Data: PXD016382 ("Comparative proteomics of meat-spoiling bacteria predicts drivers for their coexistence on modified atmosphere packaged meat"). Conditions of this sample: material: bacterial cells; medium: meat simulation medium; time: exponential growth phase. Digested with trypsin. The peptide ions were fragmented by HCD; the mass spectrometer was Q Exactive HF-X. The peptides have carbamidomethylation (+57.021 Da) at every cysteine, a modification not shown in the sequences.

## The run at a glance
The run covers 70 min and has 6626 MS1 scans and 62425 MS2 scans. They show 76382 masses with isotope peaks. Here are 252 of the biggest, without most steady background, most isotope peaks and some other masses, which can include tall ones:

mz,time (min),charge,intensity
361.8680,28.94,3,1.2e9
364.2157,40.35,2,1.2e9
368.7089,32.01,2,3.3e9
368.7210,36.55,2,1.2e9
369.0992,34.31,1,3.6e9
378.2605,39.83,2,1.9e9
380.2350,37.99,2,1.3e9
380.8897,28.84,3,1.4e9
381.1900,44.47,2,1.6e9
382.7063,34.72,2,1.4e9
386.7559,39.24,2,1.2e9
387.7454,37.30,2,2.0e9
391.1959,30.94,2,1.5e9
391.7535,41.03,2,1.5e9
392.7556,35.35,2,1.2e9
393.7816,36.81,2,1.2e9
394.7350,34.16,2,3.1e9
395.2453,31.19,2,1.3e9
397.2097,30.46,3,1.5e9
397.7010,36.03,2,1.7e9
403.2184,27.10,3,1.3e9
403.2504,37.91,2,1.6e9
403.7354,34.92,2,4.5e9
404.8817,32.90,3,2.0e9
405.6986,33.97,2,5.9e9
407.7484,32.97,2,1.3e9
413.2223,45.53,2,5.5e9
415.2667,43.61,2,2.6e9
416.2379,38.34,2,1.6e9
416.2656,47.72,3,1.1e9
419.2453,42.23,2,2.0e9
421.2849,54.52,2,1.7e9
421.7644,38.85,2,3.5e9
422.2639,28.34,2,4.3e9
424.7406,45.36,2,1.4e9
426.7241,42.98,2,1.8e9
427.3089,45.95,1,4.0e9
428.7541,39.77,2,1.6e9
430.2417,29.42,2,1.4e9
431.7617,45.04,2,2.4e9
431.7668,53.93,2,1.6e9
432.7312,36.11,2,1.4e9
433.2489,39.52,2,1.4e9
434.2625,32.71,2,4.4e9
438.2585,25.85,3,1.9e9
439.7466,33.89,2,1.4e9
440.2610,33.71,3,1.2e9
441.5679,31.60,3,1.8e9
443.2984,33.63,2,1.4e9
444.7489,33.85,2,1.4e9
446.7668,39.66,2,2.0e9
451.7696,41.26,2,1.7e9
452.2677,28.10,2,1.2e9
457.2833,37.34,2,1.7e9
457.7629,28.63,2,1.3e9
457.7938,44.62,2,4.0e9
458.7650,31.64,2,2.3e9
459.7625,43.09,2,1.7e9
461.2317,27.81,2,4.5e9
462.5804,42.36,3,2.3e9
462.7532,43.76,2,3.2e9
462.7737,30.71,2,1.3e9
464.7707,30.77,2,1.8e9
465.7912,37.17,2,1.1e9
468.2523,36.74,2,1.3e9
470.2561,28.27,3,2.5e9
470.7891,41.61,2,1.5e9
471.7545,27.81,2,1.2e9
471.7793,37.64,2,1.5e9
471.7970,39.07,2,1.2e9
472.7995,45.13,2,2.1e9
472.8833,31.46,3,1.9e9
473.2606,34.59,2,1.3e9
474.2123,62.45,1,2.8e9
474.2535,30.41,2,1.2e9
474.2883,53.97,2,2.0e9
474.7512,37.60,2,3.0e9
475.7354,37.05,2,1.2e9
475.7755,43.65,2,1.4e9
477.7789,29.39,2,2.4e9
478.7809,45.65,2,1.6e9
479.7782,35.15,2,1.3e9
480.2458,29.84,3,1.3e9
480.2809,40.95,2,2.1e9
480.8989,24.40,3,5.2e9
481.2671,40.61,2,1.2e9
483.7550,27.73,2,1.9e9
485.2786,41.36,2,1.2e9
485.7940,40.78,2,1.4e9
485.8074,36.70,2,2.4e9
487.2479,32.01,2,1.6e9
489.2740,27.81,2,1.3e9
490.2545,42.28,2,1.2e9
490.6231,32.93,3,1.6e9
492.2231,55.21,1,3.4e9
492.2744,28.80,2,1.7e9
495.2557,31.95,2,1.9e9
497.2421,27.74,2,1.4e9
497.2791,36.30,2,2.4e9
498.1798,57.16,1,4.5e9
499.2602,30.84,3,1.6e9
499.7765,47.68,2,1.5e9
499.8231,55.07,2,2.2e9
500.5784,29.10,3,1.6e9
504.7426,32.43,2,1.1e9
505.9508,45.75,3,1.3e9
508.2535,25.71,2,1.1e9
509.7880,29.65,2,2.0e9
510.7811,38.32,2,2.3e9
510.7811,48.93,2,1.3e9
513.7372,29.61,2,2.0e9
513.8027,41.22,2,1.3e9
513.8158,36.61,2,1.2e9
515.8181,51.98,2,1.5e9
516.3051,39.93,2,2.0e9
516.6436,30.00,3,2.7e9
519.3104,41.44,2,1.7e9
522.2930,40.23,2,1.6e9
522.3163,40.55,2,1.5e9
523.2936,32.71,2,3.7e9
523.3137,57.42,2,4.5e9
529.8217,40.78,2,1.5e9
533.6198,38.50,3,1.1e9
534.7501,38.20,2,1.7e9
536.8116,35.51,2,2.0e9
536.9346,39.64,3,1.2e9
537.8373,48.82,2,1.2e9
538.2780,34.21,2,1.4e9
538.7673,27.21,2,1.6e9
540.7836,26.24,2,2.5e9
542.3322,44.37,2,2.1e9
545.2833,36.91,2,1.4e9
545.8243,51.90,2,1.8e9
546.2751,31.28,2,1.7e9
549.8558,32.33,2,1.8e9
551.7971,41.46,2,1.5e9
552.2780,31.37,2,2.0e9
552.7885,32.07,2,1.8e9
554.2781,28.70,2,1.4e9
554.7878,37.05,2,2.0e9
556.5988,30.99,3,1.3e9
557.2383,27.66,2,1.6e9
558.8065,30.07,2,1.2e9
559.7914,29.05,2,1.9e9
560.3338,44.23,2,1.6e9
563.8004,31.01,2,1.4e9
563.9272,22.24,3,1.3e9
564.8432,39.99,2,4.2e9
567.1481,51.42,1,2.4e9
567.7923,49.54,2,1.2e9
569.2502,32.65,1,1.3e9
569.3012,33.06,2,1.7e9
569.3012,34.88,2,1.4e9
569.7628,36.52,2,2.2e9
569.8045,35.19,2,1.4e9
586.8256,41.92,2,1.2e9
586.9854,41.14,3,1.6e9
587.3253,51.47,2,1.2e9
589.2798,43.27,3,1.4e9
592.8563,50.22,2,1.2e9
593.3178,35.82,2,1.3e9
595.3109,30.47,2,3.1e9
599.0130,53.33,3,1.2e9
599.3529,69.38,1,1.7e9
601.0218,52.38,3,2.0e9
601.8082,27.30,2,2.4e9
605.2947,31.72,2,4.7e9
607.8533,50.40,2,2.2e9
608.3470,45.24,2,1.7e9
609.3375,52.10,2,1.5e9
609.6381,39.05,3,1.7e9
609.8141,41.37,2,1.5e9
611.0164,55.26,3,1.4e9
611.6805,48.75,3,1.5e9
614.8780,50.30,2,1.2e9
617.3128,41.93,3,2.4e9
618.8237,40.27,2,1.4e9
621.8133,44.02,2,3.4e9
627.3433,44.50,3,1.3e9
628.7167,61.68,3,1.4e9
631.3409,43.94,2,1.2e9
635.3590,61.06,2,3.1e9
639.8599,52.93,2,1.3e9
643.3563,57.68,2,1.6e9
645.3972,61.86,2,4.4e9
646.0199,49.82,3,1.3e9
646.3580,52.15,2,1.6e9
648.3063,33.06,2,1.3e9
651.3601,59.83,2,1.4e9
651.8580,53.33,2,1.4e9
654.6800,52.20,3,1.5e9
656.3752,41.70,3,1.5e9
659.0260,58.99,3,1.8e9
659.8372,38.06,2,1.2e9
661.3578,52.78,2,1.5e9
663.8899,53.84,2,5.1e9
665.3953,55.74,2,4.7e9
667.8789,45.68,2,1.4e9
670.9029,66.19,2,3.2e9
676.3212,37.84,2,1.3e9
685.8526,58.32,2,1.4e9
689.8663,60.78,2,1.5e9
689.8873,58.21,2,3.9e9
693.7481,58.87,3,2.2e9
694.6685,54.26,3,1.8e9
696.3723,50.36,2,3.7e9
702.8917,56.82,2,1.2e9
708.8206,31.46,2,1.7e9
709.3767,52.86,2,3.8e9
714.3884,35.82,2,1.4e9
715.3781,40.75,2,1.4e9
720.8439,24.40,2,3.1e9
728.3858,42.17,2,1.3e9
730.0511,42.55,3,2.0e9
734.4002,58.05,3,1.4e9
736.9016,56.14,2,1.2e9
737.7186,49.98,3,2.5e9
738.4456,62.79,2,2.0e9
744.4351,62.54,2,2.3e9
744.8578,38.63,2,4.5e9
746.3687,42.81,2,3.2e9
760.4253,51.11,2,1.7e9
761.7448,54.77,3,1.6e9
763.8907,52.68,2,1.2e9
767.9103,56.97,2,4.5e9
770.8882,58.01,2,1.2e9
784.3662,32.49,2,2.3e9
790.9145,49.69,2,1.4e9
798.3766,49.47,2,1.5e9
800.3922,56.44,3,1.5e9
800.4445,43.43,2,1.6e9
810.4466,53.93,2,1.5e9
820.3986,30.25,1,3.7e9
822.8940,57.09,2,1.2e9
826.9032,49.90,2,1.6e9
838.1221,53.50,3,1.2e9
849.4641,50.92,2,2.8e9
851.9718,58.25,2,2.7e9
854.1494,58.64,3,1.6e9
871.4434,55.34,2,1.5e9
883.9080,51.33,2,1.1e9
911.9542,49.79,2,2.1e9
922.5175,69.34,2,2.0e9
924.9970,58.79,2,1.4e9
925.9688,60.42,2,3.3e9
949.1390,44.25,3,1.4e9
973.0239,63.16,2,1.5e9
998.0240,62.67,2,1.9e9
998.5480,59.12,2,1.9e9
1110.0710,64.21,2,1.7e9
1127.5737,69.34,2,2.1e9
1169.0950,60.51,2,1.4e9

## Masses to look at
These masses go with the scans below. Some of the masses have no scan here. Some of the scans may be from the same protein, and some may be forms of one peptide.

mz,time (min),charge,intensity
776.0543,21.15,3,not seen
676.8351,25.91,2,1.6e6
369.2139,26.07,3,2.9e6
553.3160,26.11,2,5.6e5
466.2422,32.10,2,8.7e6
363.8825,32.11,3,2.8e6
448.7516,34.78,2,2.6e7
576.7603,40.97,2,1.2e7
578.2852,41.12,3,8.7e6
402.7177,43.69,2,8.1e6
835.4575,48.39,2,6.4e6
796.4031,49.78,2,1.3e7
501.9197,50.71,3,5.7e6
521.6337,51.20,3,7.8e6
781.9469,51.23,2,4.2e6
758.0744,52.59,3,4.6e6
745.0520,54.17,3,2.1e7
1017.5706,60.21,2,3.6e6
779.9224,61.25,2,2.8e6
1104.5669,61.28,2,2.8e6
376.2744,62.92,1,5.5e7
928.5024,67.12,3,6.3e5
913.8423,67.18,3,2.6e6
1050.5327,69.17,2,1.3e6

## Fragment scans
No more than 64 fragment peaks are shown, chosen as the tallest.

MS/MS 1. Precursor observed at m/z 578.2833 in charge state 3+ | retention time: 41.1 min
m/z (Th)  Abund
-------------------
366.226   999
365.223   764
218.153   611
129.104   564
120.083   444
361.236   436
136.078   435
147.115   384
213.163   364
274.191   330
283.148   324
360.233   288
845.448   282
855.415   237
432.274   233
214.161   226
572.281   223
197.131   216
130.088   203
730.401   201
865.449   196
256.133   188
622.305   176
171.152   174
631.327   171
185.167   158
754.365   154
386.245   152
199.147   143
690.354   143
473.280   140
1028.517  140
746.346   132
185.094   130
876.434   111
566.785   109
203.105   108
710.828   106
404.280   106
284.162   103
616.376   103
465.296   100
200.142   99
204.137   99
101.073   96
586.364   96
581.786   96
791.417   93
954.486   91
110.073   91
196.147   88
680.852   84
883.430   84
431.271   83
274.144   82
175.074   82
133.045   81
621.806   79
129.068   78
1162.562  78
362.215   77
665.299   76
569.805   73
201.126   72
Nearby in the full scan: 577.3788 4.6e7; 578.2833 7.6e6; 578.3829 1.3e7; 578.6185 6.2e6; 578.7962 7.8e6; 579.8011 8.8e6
Matched peaks: 147.12: y1 +K, 218.15: y2 +A, 386.25: y4 +PA, 473.28: y5 +S, 586.36: y6 +L, 362.22: y7 2+ +H, 566.79: y10 2+ +YMD, 710.83: y12 2+ +CQ, 746.35: y13 2+ +A, 129.10: y1-H2O, 130.09: y1-NH3, 200.14: y2-H2O, 201.13: y2-NH3, 621.81: y11-H2O 2+, 622.31: y11-NH3 2+, 665.30: b11-H2O 2+, 101.07: a1, 214.16: a2, 572.28: parent-H2O 3+, 256.13: internal SPA, 110.07: H immonium, 133.05: C(cam) immonium, 136.08: Y immonium
Suggested sequence: QLACQYMDHLSPAAK
Chance of being right: 0.99
Source protein: Shikimate dehydrogenase (NADP(+)) (aroE, A0AAW9JZ82)
Another precursor seems to contribute: SSVVVVGTQWGDEGKGK [z=3] - 175.07: b2, 204.14: y2, 274.14: b3, 690.35: y7, 876.43: y8, 1162.56: y11

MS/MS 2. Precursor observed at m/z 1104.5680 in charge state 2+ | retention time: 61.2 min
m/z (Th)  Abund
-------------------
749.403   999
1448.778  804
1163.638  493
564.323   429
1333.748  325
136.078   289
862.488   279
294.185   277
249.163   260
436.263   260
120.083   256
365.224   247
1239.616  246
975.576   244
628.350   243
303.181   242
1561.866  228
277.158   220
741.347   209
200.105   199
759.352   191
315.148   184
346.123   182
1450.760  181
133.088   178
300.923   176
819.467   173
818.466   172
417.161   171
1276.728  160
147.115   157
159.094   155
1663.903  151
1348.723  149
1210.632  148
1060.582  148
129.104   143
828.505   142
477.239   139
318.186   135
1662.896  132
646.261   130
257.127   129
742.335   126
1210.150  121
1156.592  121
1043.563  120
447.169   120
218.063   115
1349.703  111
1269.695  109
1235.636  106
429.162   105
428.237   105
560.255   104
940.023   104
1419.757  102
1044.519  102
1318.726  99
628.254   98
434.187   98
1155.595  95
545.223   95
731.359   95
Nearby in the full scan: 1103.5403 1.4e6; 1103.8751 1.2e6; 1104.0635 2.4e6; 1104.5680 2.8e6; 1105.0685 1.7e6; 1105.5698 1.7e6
Matched peaks: 147.12: y1 +K, 294.19: y2 +F, 365.22: y3 +A, 436.26: y4 +A, 564.32: y6 +GA, 749.40: y8 +GQ, 1663.90: y17, 200.11: b2 +AQ, 257.13: b3 +G, 417.16: b4 +C, 545.22: b5 +Q, 646.26: b6 +T, 759.35: b7 +L, 129.10: y1-H2O, 277.16: y2-NH3, 628.25: b6-H2O, 741.35: b7-H2O, 742.34: b7-NH3, 731.36: a7, 346.12: internal QGC, 447.17: internal GCQT, 120.08: F immonium
Suggested sequence: AQGCQTLNGLGM[+15.9949]LVGQGAAAFK
Chance of being right: 0.98
Source protein: Shikimate dehydrogenase (NADP(+)) (aroE, A0AAW9JZ82)

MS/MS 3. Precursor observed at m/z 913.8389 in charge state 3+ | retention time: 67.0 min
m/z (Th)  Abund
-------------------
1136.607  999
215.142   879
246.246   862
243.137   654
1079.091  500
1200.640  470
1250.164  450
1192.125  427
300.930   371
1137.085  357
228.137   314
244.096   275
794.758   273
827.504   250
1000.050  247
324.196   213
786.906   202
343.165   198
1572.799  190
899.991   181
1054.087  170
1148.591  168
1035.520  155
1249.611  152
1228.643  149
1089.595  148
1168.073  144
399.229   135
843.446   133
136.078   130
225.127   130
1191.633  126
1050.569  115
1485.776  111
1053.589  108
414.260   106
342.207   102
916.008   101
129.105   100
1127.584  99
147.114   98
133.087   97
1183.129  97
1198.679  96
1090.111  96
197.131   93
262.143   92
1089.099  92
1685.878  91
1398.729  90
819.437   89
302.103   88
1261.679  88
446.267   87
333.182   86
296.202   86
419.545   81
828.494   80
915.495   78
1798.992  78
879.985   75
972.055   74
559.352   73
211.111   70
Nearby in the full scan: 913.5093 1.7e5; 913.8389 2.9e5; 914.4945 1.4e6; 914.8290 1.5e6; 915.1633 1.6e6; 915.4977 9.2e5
Matched peaks: 147.11: y1 +K, 827.50: y8, 414.26: y8 2+, 1198.68: y11 +EEL, 879.99: y16 2+, 915.50: y17 2+ +A, 972.06: y18 2+ +L, 1053.59: y19 2+ +Y, 1089.10: y20 2+ +A, 399.23: b4, 1127.58: b10, 129.11: y1-H2O, 136.08: Y immonium, 1054.09: y19 2+ isotope, 1089.60: y20 2+ isotope
Suggested sequence: LGLDYAYLAFEVGKEELPAAIQSIK via the M+1 peak
Chance of being right: 0.90
Source protein: Shikimate dehydrogenase (NADP(+)) (aroE, A0AAW9JZ82)

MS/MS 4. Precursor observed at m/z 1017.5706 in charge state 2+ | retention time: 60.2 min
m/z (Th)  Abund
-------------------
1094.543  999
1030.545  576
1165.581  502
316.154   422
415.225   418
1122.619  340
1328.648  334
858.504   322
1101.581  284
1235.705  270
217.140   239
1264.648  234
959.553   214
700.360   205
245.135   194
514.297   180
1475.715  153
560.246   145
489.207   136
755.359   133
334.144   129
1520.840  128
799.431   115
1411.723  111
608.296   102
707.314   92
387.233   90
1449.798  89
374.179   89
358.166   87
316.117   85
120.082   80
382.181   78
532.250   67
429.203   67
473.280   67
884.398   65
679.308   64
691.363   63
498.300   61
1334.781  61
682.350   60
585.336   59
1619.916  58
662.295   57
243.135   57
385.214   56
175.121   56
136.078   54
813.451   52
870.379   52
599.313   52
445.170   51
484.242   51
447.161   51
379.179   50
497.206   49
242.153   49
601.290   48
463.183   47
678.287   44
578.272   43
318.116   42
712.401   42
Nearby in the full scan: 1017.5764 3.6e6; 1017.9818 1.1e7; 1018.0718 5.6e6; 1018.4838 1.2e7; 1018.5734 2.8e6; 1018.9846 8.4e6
Matched peaks: 858.50: y8, 959.55: y9 +T, 1122.62: y10 +Y, 1235.71: y11 +I, 1334.78: y12 +V, 1449.80: y13 +D, 1520.84: y14 +A, 1619.92: y15 +V, 316.15: b3 +SDL, 415.23: b4 +V, 514.30: b5 +V, 585.34: b6 +A, 700.36: b7 +D, 799.43: b8 +V, 682.35: b7-H2O, 385.21: internal VVAD, 599.31: internal PSETAL, 136.08: Y immonium
Suggested sequence: SDLVVADVIYTPSETALLK
Chance of being right: 0.99
Source protein: Shikimate dehydrogenase (NADP(+)) (aroE, A0AAW9JZ82)

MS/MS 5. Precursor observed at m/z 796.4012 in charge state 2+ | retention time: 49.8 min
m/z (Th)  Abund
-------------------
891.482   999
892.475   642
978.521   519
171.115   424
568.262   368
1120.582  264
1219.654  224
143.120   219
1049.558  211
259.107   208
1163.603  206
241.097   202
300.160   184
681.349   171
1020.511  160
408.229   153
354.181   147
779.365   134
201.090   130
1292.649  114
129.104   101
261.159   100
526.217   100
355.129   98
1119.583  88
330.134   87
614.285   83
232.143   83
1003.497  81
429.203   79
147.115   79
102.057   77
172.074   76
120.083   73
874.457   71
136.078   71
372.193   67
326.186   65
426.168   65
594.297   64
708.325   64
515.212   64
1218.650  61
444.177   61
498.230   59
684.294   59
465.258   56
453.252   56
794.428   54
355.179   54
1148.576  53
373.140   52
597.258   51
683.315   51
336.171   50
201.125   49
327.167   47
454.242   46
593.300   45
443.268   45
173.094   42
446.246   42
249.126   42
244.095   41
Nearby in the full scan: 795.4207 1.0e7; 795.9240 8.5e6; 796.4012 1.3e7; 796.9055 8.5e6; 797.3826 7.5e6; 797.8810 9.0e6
Matched peaks: 147.12: y1 +K, 261.16: y2 +N, 408.23: y3 +F, 568.26: y4 +C, 681.35: y5 +L, 794.43: y6 +L, 891.48: y7 +P, 446.25: y7 2+, 978.52: y8 +S, 1049.56: y9 +A, 1163.60: y10 +N, 1292.65: y11 +E, 171.12: b2 +VA, 300.16: b3 +E, 429.20: b4 +E, 614.29: b6 +NA, 129.10: y1-H2O, 874.46: y7-NH3, 526.22: b5-NH3, 597.26: b6-NH3, 683.32: b7-H2O, 684.29: b7-NH3, 143.12: a2, 173.09: internal AE-CO, 201.09: internal AE, 244.10: internal EN, 330.13: internal AEE, 355.13: internal EEN-H2O, 373.14: internal EEN, 444.18: internal AEEN, 102.06: E immonium, 120.08: F immonium
Suggested sequence: VAEENASPLLCFNK
Chance of being right: 0.99
Source protein: Dihydrofolate synthase/folylpolyglutamate synthase (RAK27_16295, A0AAW9K7N2)
Another precursor seems to contribute: GNSIVVEPSIENGFK [z=2] - 172.07: b2, 259.11: b3, 372.19: b4, 594.30: y5, 1020.51: y9, 1119.58: y10, 1218.65: y11

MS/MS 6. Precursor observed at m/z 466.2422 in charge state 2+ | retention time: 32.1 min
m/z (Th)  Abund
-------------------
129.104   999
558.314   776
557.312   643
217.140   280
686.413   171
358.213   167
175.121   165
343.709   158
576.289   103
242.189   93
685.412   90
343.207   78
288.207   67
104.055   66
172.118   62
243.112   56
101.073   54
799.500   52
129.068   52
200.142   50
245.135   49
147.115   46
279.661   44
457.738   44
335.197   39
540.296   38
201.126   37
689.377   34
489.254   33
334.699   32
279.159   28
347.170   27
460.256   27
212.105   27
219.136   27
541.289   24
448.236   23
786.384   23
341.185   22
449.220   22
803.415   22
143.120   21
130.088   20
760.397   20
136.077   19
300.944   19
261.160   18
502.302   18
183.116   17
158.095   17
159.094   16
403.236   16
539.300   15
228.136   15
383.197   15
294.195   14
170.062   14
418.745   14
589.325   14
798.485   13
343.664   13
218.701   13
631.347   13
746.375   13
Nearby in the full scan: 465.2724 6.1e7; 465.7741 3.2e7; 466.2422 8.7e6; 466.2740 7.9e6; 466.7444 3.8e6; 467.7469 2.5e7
Matched peaks: 147.12: y1 +K, 261.16: y2 +N, 358.21: y3 +P, 489.25: y4 +M, 245.14: y4 2+, 576.29: y5 +S, 689.38: y6 +L, 803.42: y7 +N, 129.07: b2 +GA, 243.11: b3 +N, 129.10: y1-H2O, 130.09: y1-NH3, 341.19: y3-NH3, 101.07: a2, 104.06: M immonium
Suggested sequence: GANLSMPNK
Chance of being right: 0.90
Source protein: Shikimate dehydrogenase (NADP(+)) (aroE, A0AAW9JZ82)

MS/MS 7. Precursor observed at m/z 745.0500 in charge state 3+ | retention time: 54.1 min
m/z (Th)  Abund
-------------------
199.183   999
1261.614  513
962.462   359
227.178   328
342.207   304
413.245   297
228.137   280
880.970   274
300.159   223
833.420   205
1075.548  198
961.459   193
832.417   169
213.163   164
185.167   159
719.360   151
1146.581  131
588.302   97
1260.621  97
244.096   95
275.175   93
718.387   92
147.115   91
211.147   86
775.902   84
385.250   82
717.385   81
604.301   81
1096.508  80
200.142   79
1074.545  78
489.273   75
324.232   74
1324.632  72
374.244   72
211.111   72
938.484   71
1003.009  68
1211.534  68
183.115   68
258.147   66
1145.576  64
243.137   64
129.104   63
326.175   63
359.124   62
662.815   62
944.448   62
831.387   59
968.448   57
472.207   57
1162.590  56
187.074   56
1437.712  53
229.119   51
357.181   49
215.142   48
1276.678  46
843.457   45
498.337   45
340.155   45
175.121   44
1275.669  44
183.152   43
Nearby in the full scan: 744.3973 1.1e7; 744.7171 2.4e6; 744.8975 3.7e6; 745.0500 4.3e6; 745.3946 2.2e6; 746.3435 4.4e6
Matched peaks: 175.12: y1 +R, 588.30: y5, 831.39: y7 +NE, 968.45: y8 +H, 1096.51: y10 +GA, 1211.53: y11 +D, 1324.63: y12 +L, 662.82: y12 2+, 1437.71: y13 +I, 719.36: y13 2+, 775.90: y14 2+ +I, 880.97: y16 2+ +PL, 938.48: y17 2+ +D, 1003.01: y18 2+ +E, 228.14: b2 +IN, 357.18: b3 +E, 472.21: b4 +D, 211.11: b2-NH3, 340.16: b3-NH3, 200.14: a2, 244.10: internal DGA, 324.23: internal PLI, 326.18: internal DPL, 342.21: internal ILD, 359.12: internal NED
Suggested sequence: INEDPLIILDGAHNEPAMNR via the M+1 peak
Chance of being right: 0.99
Source protein: Dihydrofolate synthase/folylpolyglutamate synthase (RAK27_16295, A0AAW9K7N2)

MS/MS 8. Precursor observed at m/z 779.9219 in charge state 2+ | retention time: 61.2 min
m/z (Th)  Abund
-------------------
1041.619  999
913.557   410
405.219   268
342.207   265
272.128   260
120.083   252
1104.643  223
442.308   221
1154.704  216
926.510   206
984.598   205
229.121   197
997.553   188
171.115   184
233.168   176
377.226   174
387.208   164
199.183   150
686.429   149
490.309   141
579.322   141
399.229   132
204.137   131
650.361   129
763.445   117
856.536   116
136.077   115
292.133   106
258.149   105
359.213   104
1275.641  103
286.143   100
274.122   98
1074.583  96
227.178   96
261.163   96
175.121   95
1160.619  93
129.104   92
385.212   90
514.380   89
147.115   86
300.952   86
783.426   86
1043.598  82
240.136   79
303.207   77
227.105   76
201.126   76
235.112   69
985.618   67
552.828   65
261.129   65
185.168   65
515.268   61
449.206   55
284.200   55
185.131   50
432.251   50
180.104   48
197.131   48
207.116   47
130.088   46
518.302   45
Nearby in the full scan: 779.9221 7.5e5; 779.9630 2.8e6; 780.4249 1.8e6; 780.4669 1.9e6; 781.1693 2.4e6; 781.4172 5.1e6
Matched peaks: 147.12: y1 +K, 204.14: y2 +G, 303.21: y3 +V, 432.25: y4 +E, 579.32: y5 +F, 650.36: y6 +A, 763.45: y7 +L, 926.51: y8 +Y, 997.55: y9 +A, 1160.62: y10 +Y, 1275.64: y11 +D, 171.12: b2 +LG, 284.20: b3 +L, 399.23: b4 +D, 129.10: y1-H2O, 130.09: y1-NH3, 286.14: internal GLD, 449.21: internal GLDY, 120.08: F immonium, 136.08: Y immonium
Suggested sequence: LGLDYAYLAFEVGK
Chance of being right: 0.99
Source protein: Shikimate dehydrogenase (NADP(+)) (aroE, A0AAW9JZ82)

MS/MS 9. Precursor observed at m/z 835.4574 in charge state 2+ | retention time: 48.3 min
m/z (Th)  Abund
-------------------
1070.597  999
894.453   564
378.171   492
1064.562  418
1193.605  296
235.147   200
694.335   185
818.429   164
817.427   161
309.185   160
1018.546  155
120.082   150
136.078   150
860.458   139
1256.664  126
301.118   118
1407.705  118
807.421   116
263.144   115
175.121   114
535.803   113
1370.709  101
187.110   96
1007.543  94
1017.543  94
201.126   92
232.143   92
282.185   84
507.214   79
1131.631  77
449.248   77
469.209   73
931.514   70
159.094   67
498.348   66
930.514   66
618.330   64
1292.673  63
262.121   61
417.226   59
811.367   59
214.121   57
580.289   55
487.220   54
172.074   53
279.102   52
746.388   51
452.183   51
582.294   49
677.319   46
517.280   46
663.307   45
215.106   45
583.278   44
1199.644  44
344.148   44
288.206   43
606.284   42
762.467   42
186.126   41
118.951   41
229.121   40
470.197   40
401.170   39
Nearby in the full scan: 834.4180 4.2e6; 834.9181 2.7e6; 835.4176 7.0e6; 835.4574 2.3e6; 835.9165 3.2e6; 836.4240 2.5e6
Matched peaks: 175.12: y1 +R, 288.21: y2 +L, 860.46: y7, 1070.60: y9 +PI, 535.80: y9 2+, 1199.64: y10 +E, 1256.66: y11 +G, 1370.71: y12 +N, 201.13: b2 +IS, 282.19: b3-H2O, 582.29: b6-H2O, 583.28: b6-NH3, 301.12: internal NGE
Suggested sequence: ISVNGEPISNEEILR
Chance of being right: 0.99
Source protein: Dihydrofolate synthase/folylpolyglutamate synthase (RAK27_16295, A0AAW9K7N2)
Another precursor seems to contribute: FNEM[+15.9949]LSIAQTGLDGR [z=2] - 232.14: y2, 262.12: b2, 517.28: y5, 618.33: y6, 746.39: y7, 817.43: y8, 930.51: y9, 1017.54: y10

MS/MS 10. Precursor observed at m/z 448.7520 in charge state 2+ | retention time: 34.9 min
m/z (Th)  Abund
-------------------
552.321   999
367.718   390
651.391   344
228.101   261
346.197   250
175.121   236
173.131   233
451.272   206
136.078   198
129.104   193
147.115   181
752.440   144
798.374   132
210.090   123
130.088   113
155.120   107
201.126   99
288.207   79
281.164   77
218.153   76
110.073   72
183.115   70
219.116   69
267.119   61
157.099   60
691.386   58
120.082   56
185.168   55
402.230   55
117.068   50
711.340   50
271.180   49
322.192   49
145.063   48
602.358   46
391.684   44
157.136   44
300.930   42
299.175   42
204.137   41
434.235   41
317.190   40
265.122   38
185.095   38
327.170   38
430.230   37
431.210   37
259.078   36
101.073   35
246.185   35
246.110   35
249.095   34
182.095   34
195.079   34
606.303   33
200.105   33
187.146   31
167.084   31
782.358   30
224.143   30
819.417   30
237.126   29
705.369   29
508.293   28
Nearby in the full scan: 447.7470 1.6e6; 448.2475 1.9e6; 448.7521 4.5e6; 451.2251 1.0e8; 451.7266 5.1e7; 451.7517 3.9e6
Matched peaks: 175.12: y1 +R, 288.21: y2 +L, 451.27: y3 +Y, 552.32: y4 +T, 651.39: y5 +V, 752.44: y6 +T, 145.06: b2 +GS, 246.11: b3 +T, 271.18: y2-NH3, 317.19: y5-H2O 2+, 367.72: y6-H2O 2+, 228.10: b3-H2O, 327.17: b4-H2O, 117.07: a2, 173.13: internal TV-CO, 183.12: internal TV-H2O, 201.13: internal TV, 237.13: internal TY-CO, 265.12: internal TY, 136.08: Y immonium
Suggested sequence: GSTVTYLR
Chance of being right: 0.99
Source protein: Dihydrofolate synthase/folylpolyglutamate synthase (RAK27_16295, A0AAW9K7N2)

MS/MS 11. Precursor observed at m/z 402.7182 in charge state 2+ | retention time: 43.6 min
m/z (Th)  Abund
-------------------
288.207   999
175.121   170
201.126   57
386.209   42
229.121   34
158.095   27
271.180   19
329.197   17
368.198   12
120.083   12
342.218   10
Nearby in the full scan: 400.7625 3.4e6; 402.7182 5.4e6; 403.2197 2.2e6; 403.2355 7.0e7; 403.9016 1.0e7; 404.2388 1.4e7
Matched peaks: 175.12: y1 +R, 329.20: y3 +PG, 158.10: y1-NH3, 120.08: F immonium
Suggested sequence: AAFWPGR
Chance of being right: 0.90
Source protein: Dihydrofolate synthase/folylpolyglutamate synthase (RAK27_16295, A0AAW9K7N2)

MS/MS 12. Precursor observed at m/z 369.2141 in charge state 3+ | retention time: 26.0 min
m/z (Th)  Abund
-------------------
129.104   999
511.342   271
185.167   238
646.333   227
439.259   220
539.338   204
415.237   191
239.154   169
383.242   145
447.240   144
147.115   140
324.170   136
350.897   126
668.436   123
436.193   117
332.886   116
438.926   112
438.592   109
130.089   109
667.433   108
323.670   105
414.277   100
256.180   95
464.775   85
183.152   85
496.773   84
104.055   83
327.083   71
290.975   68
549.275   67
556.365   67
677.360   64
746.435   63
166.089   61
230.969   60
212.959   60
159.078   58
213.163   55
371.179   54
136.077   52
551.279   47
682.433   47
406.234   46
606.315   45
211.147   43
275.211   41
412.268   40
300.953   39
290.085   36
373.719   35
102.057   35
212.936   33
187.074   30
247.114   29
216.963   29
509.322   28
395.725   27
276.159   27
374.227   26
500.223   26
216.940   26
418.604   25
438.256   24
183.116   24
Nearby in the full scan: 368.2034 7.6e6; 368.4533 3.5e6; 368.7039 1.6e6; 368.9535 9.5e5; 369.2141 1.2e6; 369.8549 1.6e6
Matched peaks: 147.12: y1 +K, 414.28: y4 +PGL, 746.44: y7 +GM[+15.9949]K, 373.72: y7 2+, 447.24: y8 2+ +M[+15.9949], 496.77: y9 2+ +V, 213.16: b2 +LV, 129.10: y1-H2O, 130.09: y1-NH3, 682.43: y7-CH4SO, 415.24: y8-CH4SO 2+, 464.78: y9-CH4SO 2+, 185.17: a2, 104.06: M immonium
Suggested sequence: LVM[+15.9949]GM[+15.9949]KPGLK
Chance of being right: 0.99
Source protein: Dihydrofolate synthase/folylpolyglutamate synthase (RAK27_16295, A0AAW9K7N2)

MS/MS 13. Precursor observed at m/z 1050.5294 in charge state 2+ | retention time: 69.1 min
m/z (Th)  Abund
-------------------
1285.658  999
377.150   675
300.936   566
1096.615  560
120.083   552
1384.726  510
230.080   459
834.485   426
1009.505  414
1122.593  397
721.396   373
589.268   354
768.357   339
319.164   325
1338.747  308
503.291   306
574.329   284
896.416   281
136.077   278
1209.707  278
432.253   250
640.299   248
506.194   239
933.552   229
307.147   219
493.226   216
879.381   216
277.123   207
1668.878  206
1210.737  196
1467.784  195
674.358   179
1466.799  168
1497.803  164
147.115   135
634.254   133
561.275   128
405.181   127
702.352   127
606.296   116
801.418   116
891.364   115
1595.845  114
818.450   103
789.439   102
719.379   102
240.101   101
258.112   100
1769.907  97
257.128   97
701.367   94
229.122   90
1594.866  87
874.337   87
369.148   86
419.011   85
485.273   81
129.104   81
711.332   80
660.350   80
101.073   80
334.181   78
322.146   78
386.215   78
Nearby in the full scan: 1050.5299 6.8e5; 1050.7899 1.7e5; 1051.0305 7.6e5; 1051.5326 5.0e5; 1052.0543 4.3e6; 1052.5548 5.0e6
Matched peaks: 147.12: y1 +K, 319.16: y3 +GD, 432.25: y4 +L, 503.29: y5 +A, 574.33: y6 +A, 721.40: y7 +F, 834.49: y8 +L, 933.55: y9 +V, 1096.62: y10 +Y, 1209.71: y11 +I, 1338.75: y12 +E, 1466.80: y13 +Q, 1594.87: y14 +Q, 230.08: b2 +ND, 377.15: b3 +F, 506.19: b4 +E, 634.25: b5 +Q, 891.36: b7 +QE, 129.10: y1-H2O, 485.27: y5-H2O, 874.34: b7-NH3, 240.10: internal EQ-H2O, 257.13: internal QQ, 258.11: internal EQ, 277.12: internal FE, 405.18: internal FEQ, 101.07: Q immonium, 120.08: F immonium, 136.08: Y immonium
Suggested sequence: NDFEQQEIYVLFAALGDK
Chance of being right: 0.99
Source protein: Dihydrofolate synthase/folylpolyglutamate synthase (RAK27_16295, A0AAW9K7N2)

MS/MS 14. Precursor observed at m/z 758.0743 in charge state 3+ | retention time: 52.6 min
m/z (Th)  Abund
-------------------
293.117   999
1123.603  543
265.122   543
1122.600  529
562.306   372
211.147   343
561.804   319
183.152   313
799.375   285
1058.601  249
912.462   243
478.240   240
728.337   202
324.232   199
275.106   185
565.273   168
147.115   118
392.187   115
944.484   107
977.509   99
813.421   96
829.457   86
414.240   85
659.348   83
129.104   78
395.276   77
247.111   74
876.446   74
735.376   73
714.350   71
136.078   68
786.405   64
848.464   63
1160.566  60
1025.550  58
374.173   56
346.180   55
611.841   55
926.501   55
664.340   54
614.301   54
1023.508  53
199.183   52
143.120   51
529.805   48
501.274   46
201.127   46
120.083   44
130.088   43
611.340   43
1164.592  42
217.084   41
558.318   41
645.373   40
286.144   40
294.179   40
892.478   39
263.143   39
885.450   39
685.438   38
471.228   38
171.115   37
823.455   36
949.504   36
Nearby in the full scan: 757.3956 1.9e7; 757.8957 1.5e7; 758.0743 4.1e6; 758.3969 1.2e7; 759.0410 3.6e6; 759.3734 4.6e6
Matched peaks: none made
Suggested sequence: no confident match

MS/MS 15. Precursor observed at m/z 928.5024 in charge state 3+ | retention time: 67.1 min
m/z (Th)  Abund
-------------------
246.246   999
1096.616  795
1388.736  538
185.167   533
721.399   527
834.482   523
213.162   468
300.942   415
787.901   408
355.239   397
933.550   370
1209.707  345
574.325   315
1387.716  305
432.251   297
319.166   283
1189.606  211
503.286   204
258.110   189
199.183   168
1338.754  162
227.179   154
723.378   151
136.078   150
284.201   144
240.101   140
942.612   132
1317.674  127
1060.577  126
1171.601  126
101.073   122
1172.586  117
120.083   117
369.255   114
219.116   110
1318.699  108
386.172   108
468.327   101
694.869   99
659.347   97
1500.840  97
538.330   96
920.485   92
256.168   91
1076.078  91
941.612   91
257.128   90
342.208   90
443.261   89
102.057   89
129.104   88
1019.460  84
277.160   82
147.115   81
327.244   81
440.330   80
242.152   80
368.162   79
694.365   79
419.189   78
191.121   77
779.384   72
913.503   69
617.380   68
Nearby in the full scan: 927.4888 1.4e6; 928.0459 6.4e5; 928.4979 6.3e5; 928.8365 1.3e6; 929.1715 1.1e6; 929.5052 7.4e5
Against scan 13, the neutral mass is about 683.44 Da heavier. The peaks in common include that scan's y5, y6, y7, y8, y9, y10, y11 and y12. Shifted by that mass: scan 13's b2 to 913.50 (b8 here), b3 to 1060.58 (b9 here), b5 to 1317.67 (b11 here).
Matched peaks: 147.12: y1 +K, 319.17: y3 +GD, 432.25: y4 +L, 503.29: y5 +A, 574.33: y6 +A, 721.40: y7 +F, 834.48: y8 +L, 933.55: y9 +V, 1096.62: y10 +Y, 1209.71: y11 +I, 1338.75: y12 +E, 213.16: b2 +LV, 342.21: b3 +E, 443.26: b4 +T, 913.50: b8, 1060.58: b9 +F, 1189.61: b10 +E, 1317.67: b11 +Q, 659.35: b11 2+, 723.38: b12 2+ +Q, 787.90: b13 2+ +E, 129.10: y1-H2O, 538.33: b5-H2O, 1171.60: b10-H2O, 1172.59: b10-NH3, 779.38: b13-NH3 2+, 185.17: a2, 191.12: internal FA-CO, 219.12: internal FA, 240.10: internal EQ-H2O, 242.15: internal ALG, 256.17: internal AAL, 257.13: internal QQ, 258.11: internal EQ, 277.16: internal IY, 368.16: internal EQQ-H2O, 386.17: internal EQQ, 101.07: Q immonium, 102.06: E immonium, 120.08: F immonium, 136.08: Y immonium
Suggested sequence: LVETLKNDFEQQEIYVLFAALGDK
Chance of being right: 0.99
Source protein: Dihydrofolate synthase/folylpolyglutamate synthase (RAK27_16295, A0AAW9K7N2)

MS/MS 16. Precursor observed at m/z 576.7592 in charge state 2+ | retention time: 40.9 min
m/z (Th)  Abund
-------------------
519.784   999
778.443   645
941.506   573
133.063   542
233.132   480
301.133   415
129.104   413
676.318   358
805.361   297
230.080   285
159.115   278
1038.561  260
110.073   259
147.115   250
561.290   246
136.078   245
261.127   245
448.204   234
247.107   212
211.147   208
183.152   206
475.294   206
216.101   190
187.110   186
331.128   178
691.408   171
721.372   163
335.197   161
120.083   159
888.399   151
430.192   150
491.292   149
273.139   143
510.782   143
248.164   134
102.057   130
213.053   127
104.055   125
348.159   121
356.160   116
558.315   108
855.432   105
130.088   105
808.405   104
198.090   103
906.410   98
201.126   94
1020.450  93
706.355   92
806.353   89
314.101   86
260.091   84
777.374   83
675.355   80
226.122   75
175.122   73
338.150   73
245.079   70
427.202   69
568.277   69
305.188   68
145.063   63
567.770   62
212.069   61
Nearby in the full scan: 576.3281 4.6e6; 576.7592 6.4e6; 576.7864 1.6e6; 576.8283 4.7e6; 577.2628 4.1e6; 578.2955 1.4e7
Matched peaks: 133.06: y1 +N, 247.11: y2 +N, 348.16: y3 +T, 301.13: b2 +HY, 448.20: b3 +F, 561.29: b4 +L, 676.32: b5 +D, 805.36: b6 +E, 906.41: b7 +T, 1020.45: b8 +N, 230.08: y2-NH3, 331.13: y3-NH3, 430.19: b3-H2O, 888.40: b7-H2O, 273.14: a2, 102.06: E immonium, 110.07: H immonium, 120.08: F immonium, 136.08: Y immonium
Suggested sequence: HYFLDETNN
Chance of being right: 0.99
Source protein: Dihydrofolate synthase/folylpolyglutamate synthase (RAK27_16295, A0AAW9K7N2)

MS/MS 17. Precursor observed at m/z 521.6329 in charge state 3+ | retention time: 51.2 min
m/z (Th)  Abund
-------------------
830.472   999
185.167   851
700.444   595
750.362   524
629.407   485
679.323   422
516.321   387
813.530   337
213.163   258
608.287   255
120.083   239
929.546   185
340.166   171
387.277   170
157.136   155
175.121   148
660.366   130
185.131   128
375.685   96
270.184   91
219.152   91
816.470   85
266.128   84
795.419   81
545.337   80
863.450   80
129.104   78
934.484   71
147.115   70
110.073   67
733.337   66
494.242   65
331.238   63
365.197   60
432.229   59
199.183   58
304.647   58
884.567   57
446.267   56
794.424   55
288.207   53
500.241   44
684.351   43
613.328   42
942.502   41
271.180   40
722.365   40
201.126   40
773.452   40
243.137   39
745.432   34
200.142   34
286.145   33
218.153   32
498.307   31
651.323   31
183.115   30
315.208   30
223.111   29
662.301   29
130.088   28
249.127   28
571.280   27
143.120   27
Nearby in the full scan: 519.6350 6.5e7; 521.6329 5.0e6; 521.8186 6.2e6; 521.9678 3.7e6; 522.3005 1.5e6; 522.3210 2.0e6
Matched peaks: 175.12: y1 +R, 288.21: y2 +L, 387.28: y3 +V, 516.32: y4 +E, 629.41: y5 +L, 315.21: y5 2+, 700.44: y6 +A, 813.53: y7 +L, 884.57: y8 +A, 266.13: b2 +HQ, 365.20: b3 +V, 494.24: b4 +E, 608.29: b5 +N, 304.65: b5 2+, 679.32: b6 +A, 340.17: b6 2+, 750.36: b7 +A, 375.69: b7 2+, 863.45: b8 +L, 432.23: b8 2+, 934.48: b9 +A, 271.18: y2-NH3, 498.31: y4-H2O, 662.30: b6-NH3, 733.34: b7-NH3, 722.37: a7, 157.14: internal AL-CO, 185.13: internal AL, 243.14: internal LE, 110.07: H immonium
Suggested sequence: HQVENAALALEVLR
Chance of being right: 0.99
Source protein: Dihydrofolate synthase/folylpolyglutamate synthase (RAK27_16295, A0AAW9K7N2)
Another precursor seems to contribute: IVGLDVDLAK [z=2] - 147.12: y1, 213.16: b2, 218.15: y2, 270.18: b3, 331.24: y3, 446.27: y4, 545.34: y5, 660.37: y6, 773.45: y7, 830.47: y8, 929.55: y9

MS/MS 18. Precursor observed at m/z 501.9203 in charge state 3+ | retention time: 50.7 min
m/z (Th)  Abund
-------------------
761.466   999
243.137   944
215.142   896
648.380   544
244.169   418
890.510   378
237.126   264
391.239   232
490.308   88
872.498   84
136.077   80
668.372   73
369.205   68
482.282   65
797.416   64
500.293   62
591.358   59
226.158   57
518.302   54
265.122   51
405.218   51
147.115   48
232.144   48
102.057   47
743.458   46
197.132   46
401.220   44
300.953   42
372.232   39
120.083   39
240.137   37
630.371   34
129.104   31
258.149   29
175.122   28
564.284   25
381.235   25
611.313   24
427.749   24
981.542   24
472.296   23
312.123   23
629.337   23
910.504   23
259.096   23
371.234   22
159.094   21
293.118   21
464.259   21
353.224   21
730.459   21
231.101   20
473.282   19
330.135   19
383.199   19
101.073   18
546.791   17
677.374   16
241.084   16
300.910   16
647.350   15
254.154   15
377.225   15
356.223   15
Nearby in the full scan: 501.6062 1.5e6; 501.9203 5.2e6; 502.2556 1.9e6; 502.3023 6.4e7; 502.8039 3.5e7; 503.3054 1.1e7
Matched peaks: 175.12: y1 +R, 232.14: y2 +G, 369.21: y3 +H, 668.37: y5 +WI, 797.42: y6 +E, 910.50: y7 +L, 981.54: y8 +A, 265.12: b2 +TY, 546.79: y9-H2O 2+, 611.31: y10-H2O 2+, 237.13: a2, 102.06: E immonium, 136.08: Y immonium, 159.09: W immonium
Suggested sequence: TYEEALEWIHGR
Chance of being right: 0.90
Source protein: Dihydrofolate synthase/folylpolyglutamate synthase (RAK27_16295, A0AAW9K7N2)

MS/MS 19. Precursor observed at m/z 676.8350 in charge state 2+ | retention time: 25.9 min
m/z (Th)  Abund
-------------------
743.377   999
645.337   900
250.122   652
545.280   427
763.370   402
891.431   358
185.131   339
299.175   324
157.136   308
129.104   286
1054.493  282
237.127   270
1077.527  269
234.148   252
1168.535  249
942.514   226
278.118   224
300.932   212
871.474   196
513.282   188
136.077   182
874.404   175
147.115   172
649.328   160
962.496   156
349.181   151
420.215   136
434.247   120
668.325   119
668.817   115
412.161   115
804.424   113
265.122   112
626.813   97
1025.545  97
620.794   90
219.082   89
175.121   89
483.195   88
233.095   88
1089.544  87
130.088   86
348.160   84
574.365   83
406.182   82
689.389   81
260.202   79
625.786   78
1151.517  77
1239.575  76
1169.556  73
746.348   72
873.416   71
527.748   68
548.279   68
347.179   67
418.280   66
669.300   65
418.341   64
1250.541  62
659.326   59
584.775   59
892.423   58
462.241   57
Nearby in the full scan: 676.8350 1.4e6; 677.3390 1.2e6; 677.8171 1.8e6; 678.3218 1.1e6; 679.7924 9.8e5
Matched peaks: 147.12: y1 +K, 234.15: y2 +S, 420.22: y4 +AD, 548.28: y5 +Q, 649.33: y6 +T, 763.37: y7 +N, 891.43: y8 +Q, 1054.49: y9 +Y, 527.75: y9 2+, 1168.54: y10 +N, 584.78: y10 2+, 1239.58: y11 +A, 185.13: b2 +LA, 299.18: b3 +N, 462.24: b4 +Y, 129.10: y1-H2O, 130.09: y1-NH3, 746.35: y7-NH3, 873.42: y8-H2O, 874.40: y8-NH3, 1151.52: y10-NH3, 157.14: a2, 434.25: a4, 668.33: parent-NH3 2+, 136.08: Y immonium
Suggested sequence: LANYQNTQADSK
Chance of being right: 0.99
Source protein: Uncharacterized protein (RAK27_05260, A0AAW9K479)

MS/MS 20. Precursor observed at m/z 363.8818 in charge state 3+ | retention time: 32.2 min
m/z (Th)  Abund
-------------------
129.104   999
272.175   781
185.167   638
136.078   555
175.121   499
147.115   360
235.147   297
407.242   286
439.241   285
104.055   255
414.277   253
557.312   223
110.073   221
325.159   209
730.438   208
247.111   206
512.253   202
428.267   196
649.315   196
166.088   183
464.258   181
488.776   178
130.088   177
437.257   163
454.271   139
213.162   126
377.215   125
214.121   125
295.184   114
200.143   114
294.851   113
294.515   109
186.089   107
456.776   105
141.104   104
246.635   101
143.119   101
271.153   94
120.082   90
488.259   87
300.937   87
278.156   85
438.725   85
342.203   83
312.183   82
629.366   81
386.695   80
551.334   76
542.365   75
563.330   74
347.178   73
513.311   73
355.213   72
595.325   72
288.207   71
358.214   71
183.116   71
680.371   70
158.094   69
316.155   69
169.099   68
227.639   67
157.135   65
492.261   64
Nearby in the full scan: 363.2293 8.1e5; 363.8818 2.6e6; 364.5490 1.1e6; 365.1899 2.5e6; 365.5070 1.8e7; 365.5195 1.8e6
Compared with scan 12, this peptide measures about 16.00 Da lighter. Shared peaks include that scan's b2, y1 and y4. Shifted by that mass, divided by the ion's charge: scan 12's y7 to 730.44, y8 2+ to 439.24, y9 2+ to 488.78.
Matched peaks: 147.12: y1 +K, 414.28: y4 +PGL, 730.44: y7 +GMK, 439.24: y8 2+ +M[+15.9949], 488.78: y9 2+ +V, 213.16: b2 +LV, 129.10: y1-H2O, 130.09: y1-NH3, 407.24: y8-CH4SO 2+, 456.78: y9-CH4SO 2+, 185.17: a2, 104.06: M immonium
Suggested sequence: LVM[+15.9949]GMKPGLK
Chance of being right: 0.95
Source protein: Dihydrofolate synthase/folylpolyglutamate synthase (RAK27_16295, A0AAW9K7N2)

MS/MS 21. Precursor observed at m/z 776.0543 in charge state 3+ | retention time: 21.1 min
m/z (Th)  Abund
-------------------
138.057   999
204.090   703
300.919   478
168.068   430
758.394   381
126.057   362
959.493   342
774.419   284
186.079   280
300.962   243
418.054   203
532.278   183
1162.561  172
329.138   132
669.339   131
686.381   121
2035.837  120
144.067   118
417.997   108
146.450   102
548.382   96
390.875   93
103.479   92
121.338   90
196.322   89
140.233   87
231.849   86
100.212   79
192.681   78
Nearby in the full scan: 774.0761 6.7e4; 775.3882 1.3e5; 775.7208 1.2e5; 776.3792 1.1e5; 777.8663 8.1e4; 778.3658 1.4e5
Matched peaks: none made
Suggested sequence: no peptide assigned

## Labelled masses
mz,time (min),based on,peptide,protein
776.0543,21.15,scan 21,unlabelled,-
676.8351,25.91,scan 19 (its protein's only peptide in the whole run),LANYQNTQADSK,Uncharacterized protein (A0AAW9K479) (rests on one peptide)
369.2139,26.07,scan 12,LVM[+15.9949]GM[+15.9949]KPGLK,Dihydrofolate synthase/folylpolyglutamate synthase (A0AAW9K7N2)
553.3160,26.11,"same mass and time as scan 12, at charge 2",LVM[+15.9949]GM[+15.9949]KPGLK,Dihydrofolate synthase/folylpolyglutamate synthase (A0AAW9K7N2)
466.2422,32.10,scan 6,GANLSMPNK,aroE
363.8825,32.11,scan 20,LVM[+15.9949]GMKPGLK,Dihydrofolate synthase/folylpolyglutamate synthase (A0AAW9K7N2)
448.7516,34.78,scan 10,GSTVTYLR,Dihydrofolate synthase/folylpolyglutamate synthase (A0AAW9K7N2)
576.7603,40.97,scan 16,HYFLDETNN,Dihydrofolate synthase/folylpolyglutamate synthase (A0AAW9K7N2)
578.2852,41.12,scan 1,QLACQYMDHLSPAAK,aroE
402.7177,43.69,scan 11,AAFWPGR,Dihydrofolate synthase/folylpolyglutamate synthase (A0AAW9K7N2)
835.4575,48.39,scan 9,ISVNGEPISNEEILR,Dihydrofolate synthase/folylpolyglutamate synthase (A0AAW9K7N2)
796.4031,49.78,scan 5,VAEENASPLLCFNK,Dihydrofolate synthase/folylpolyglutamate synthase (A0AAW9K7N2)
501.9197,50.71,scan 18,TYEEALEWIHGR,Dihydrofolate synthase/folylpolyglutamate synthase (A0AAW9K7N2)
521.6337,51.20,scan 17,HQVENAALALEVLR,Dihydrofolate synthase/folylpolyglutamate synthase (A0AAW9K7N2)
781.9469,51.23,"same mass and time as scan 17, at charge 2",HQVENAALALEVLR,Dihydrofolate synthase/folylpolyglutamate synthase (A0AAW9K7N2)
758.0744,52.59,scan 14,unlabelled,-
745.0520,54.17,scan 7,INEDPLIILDGAHNEPAMNR via the M+1 peak,Dihydrofolate synthase/folylpolyglutamate synthase (A0AAW9K7N2)
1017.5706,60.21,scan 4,SDLVVADVIYTPSETALLK,aroE
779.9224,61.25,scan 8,LGLDYAYLAFEVGK,aroE
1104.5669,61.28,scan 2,AQGCQTLNGLGM[+15.9949]LVGQGAAAFK,aroE
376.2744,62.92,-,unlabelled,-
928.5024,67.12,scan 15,LVETLKNDFEQQEIYVLFAALGDK,Dihydrofolate synthase/folylpolyglutamate synthase (A0AAW9K7N2)
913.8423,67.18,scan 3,LGLDYAYLAFEVGKEELPAAIQSIK via the M+1 peak,aroE
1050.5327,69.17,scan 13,NDFEQQEIYVLFAALGDK,Dihydrofolate synthase/folylpolyglutamate synthase (A0AAW9K7N2)

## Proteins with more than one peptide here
- Scans 1, 2, 3, 4, 6 and 8: 6 peptides of Shikimate dehydrogenase (NADP(+)) (aroE, A0AAW9JZ82). These scans cover residues 35-59, 65-88, 227-245 and 249-270 of its 287 residues.
- Scans 5, 7, 9, 10, 11, 12, 13, 15, 16, 17, 18 and 20: 11 peptides of Dihydrofolate synthase/folylpolyglutamate synthase (RAK27_16295, A0AAW9K7N2). These scans cover residues 4-25, 53-60, 85-99, 212-225, 262-275, 296-302, 306-349 and 427-435 of its 435 residues.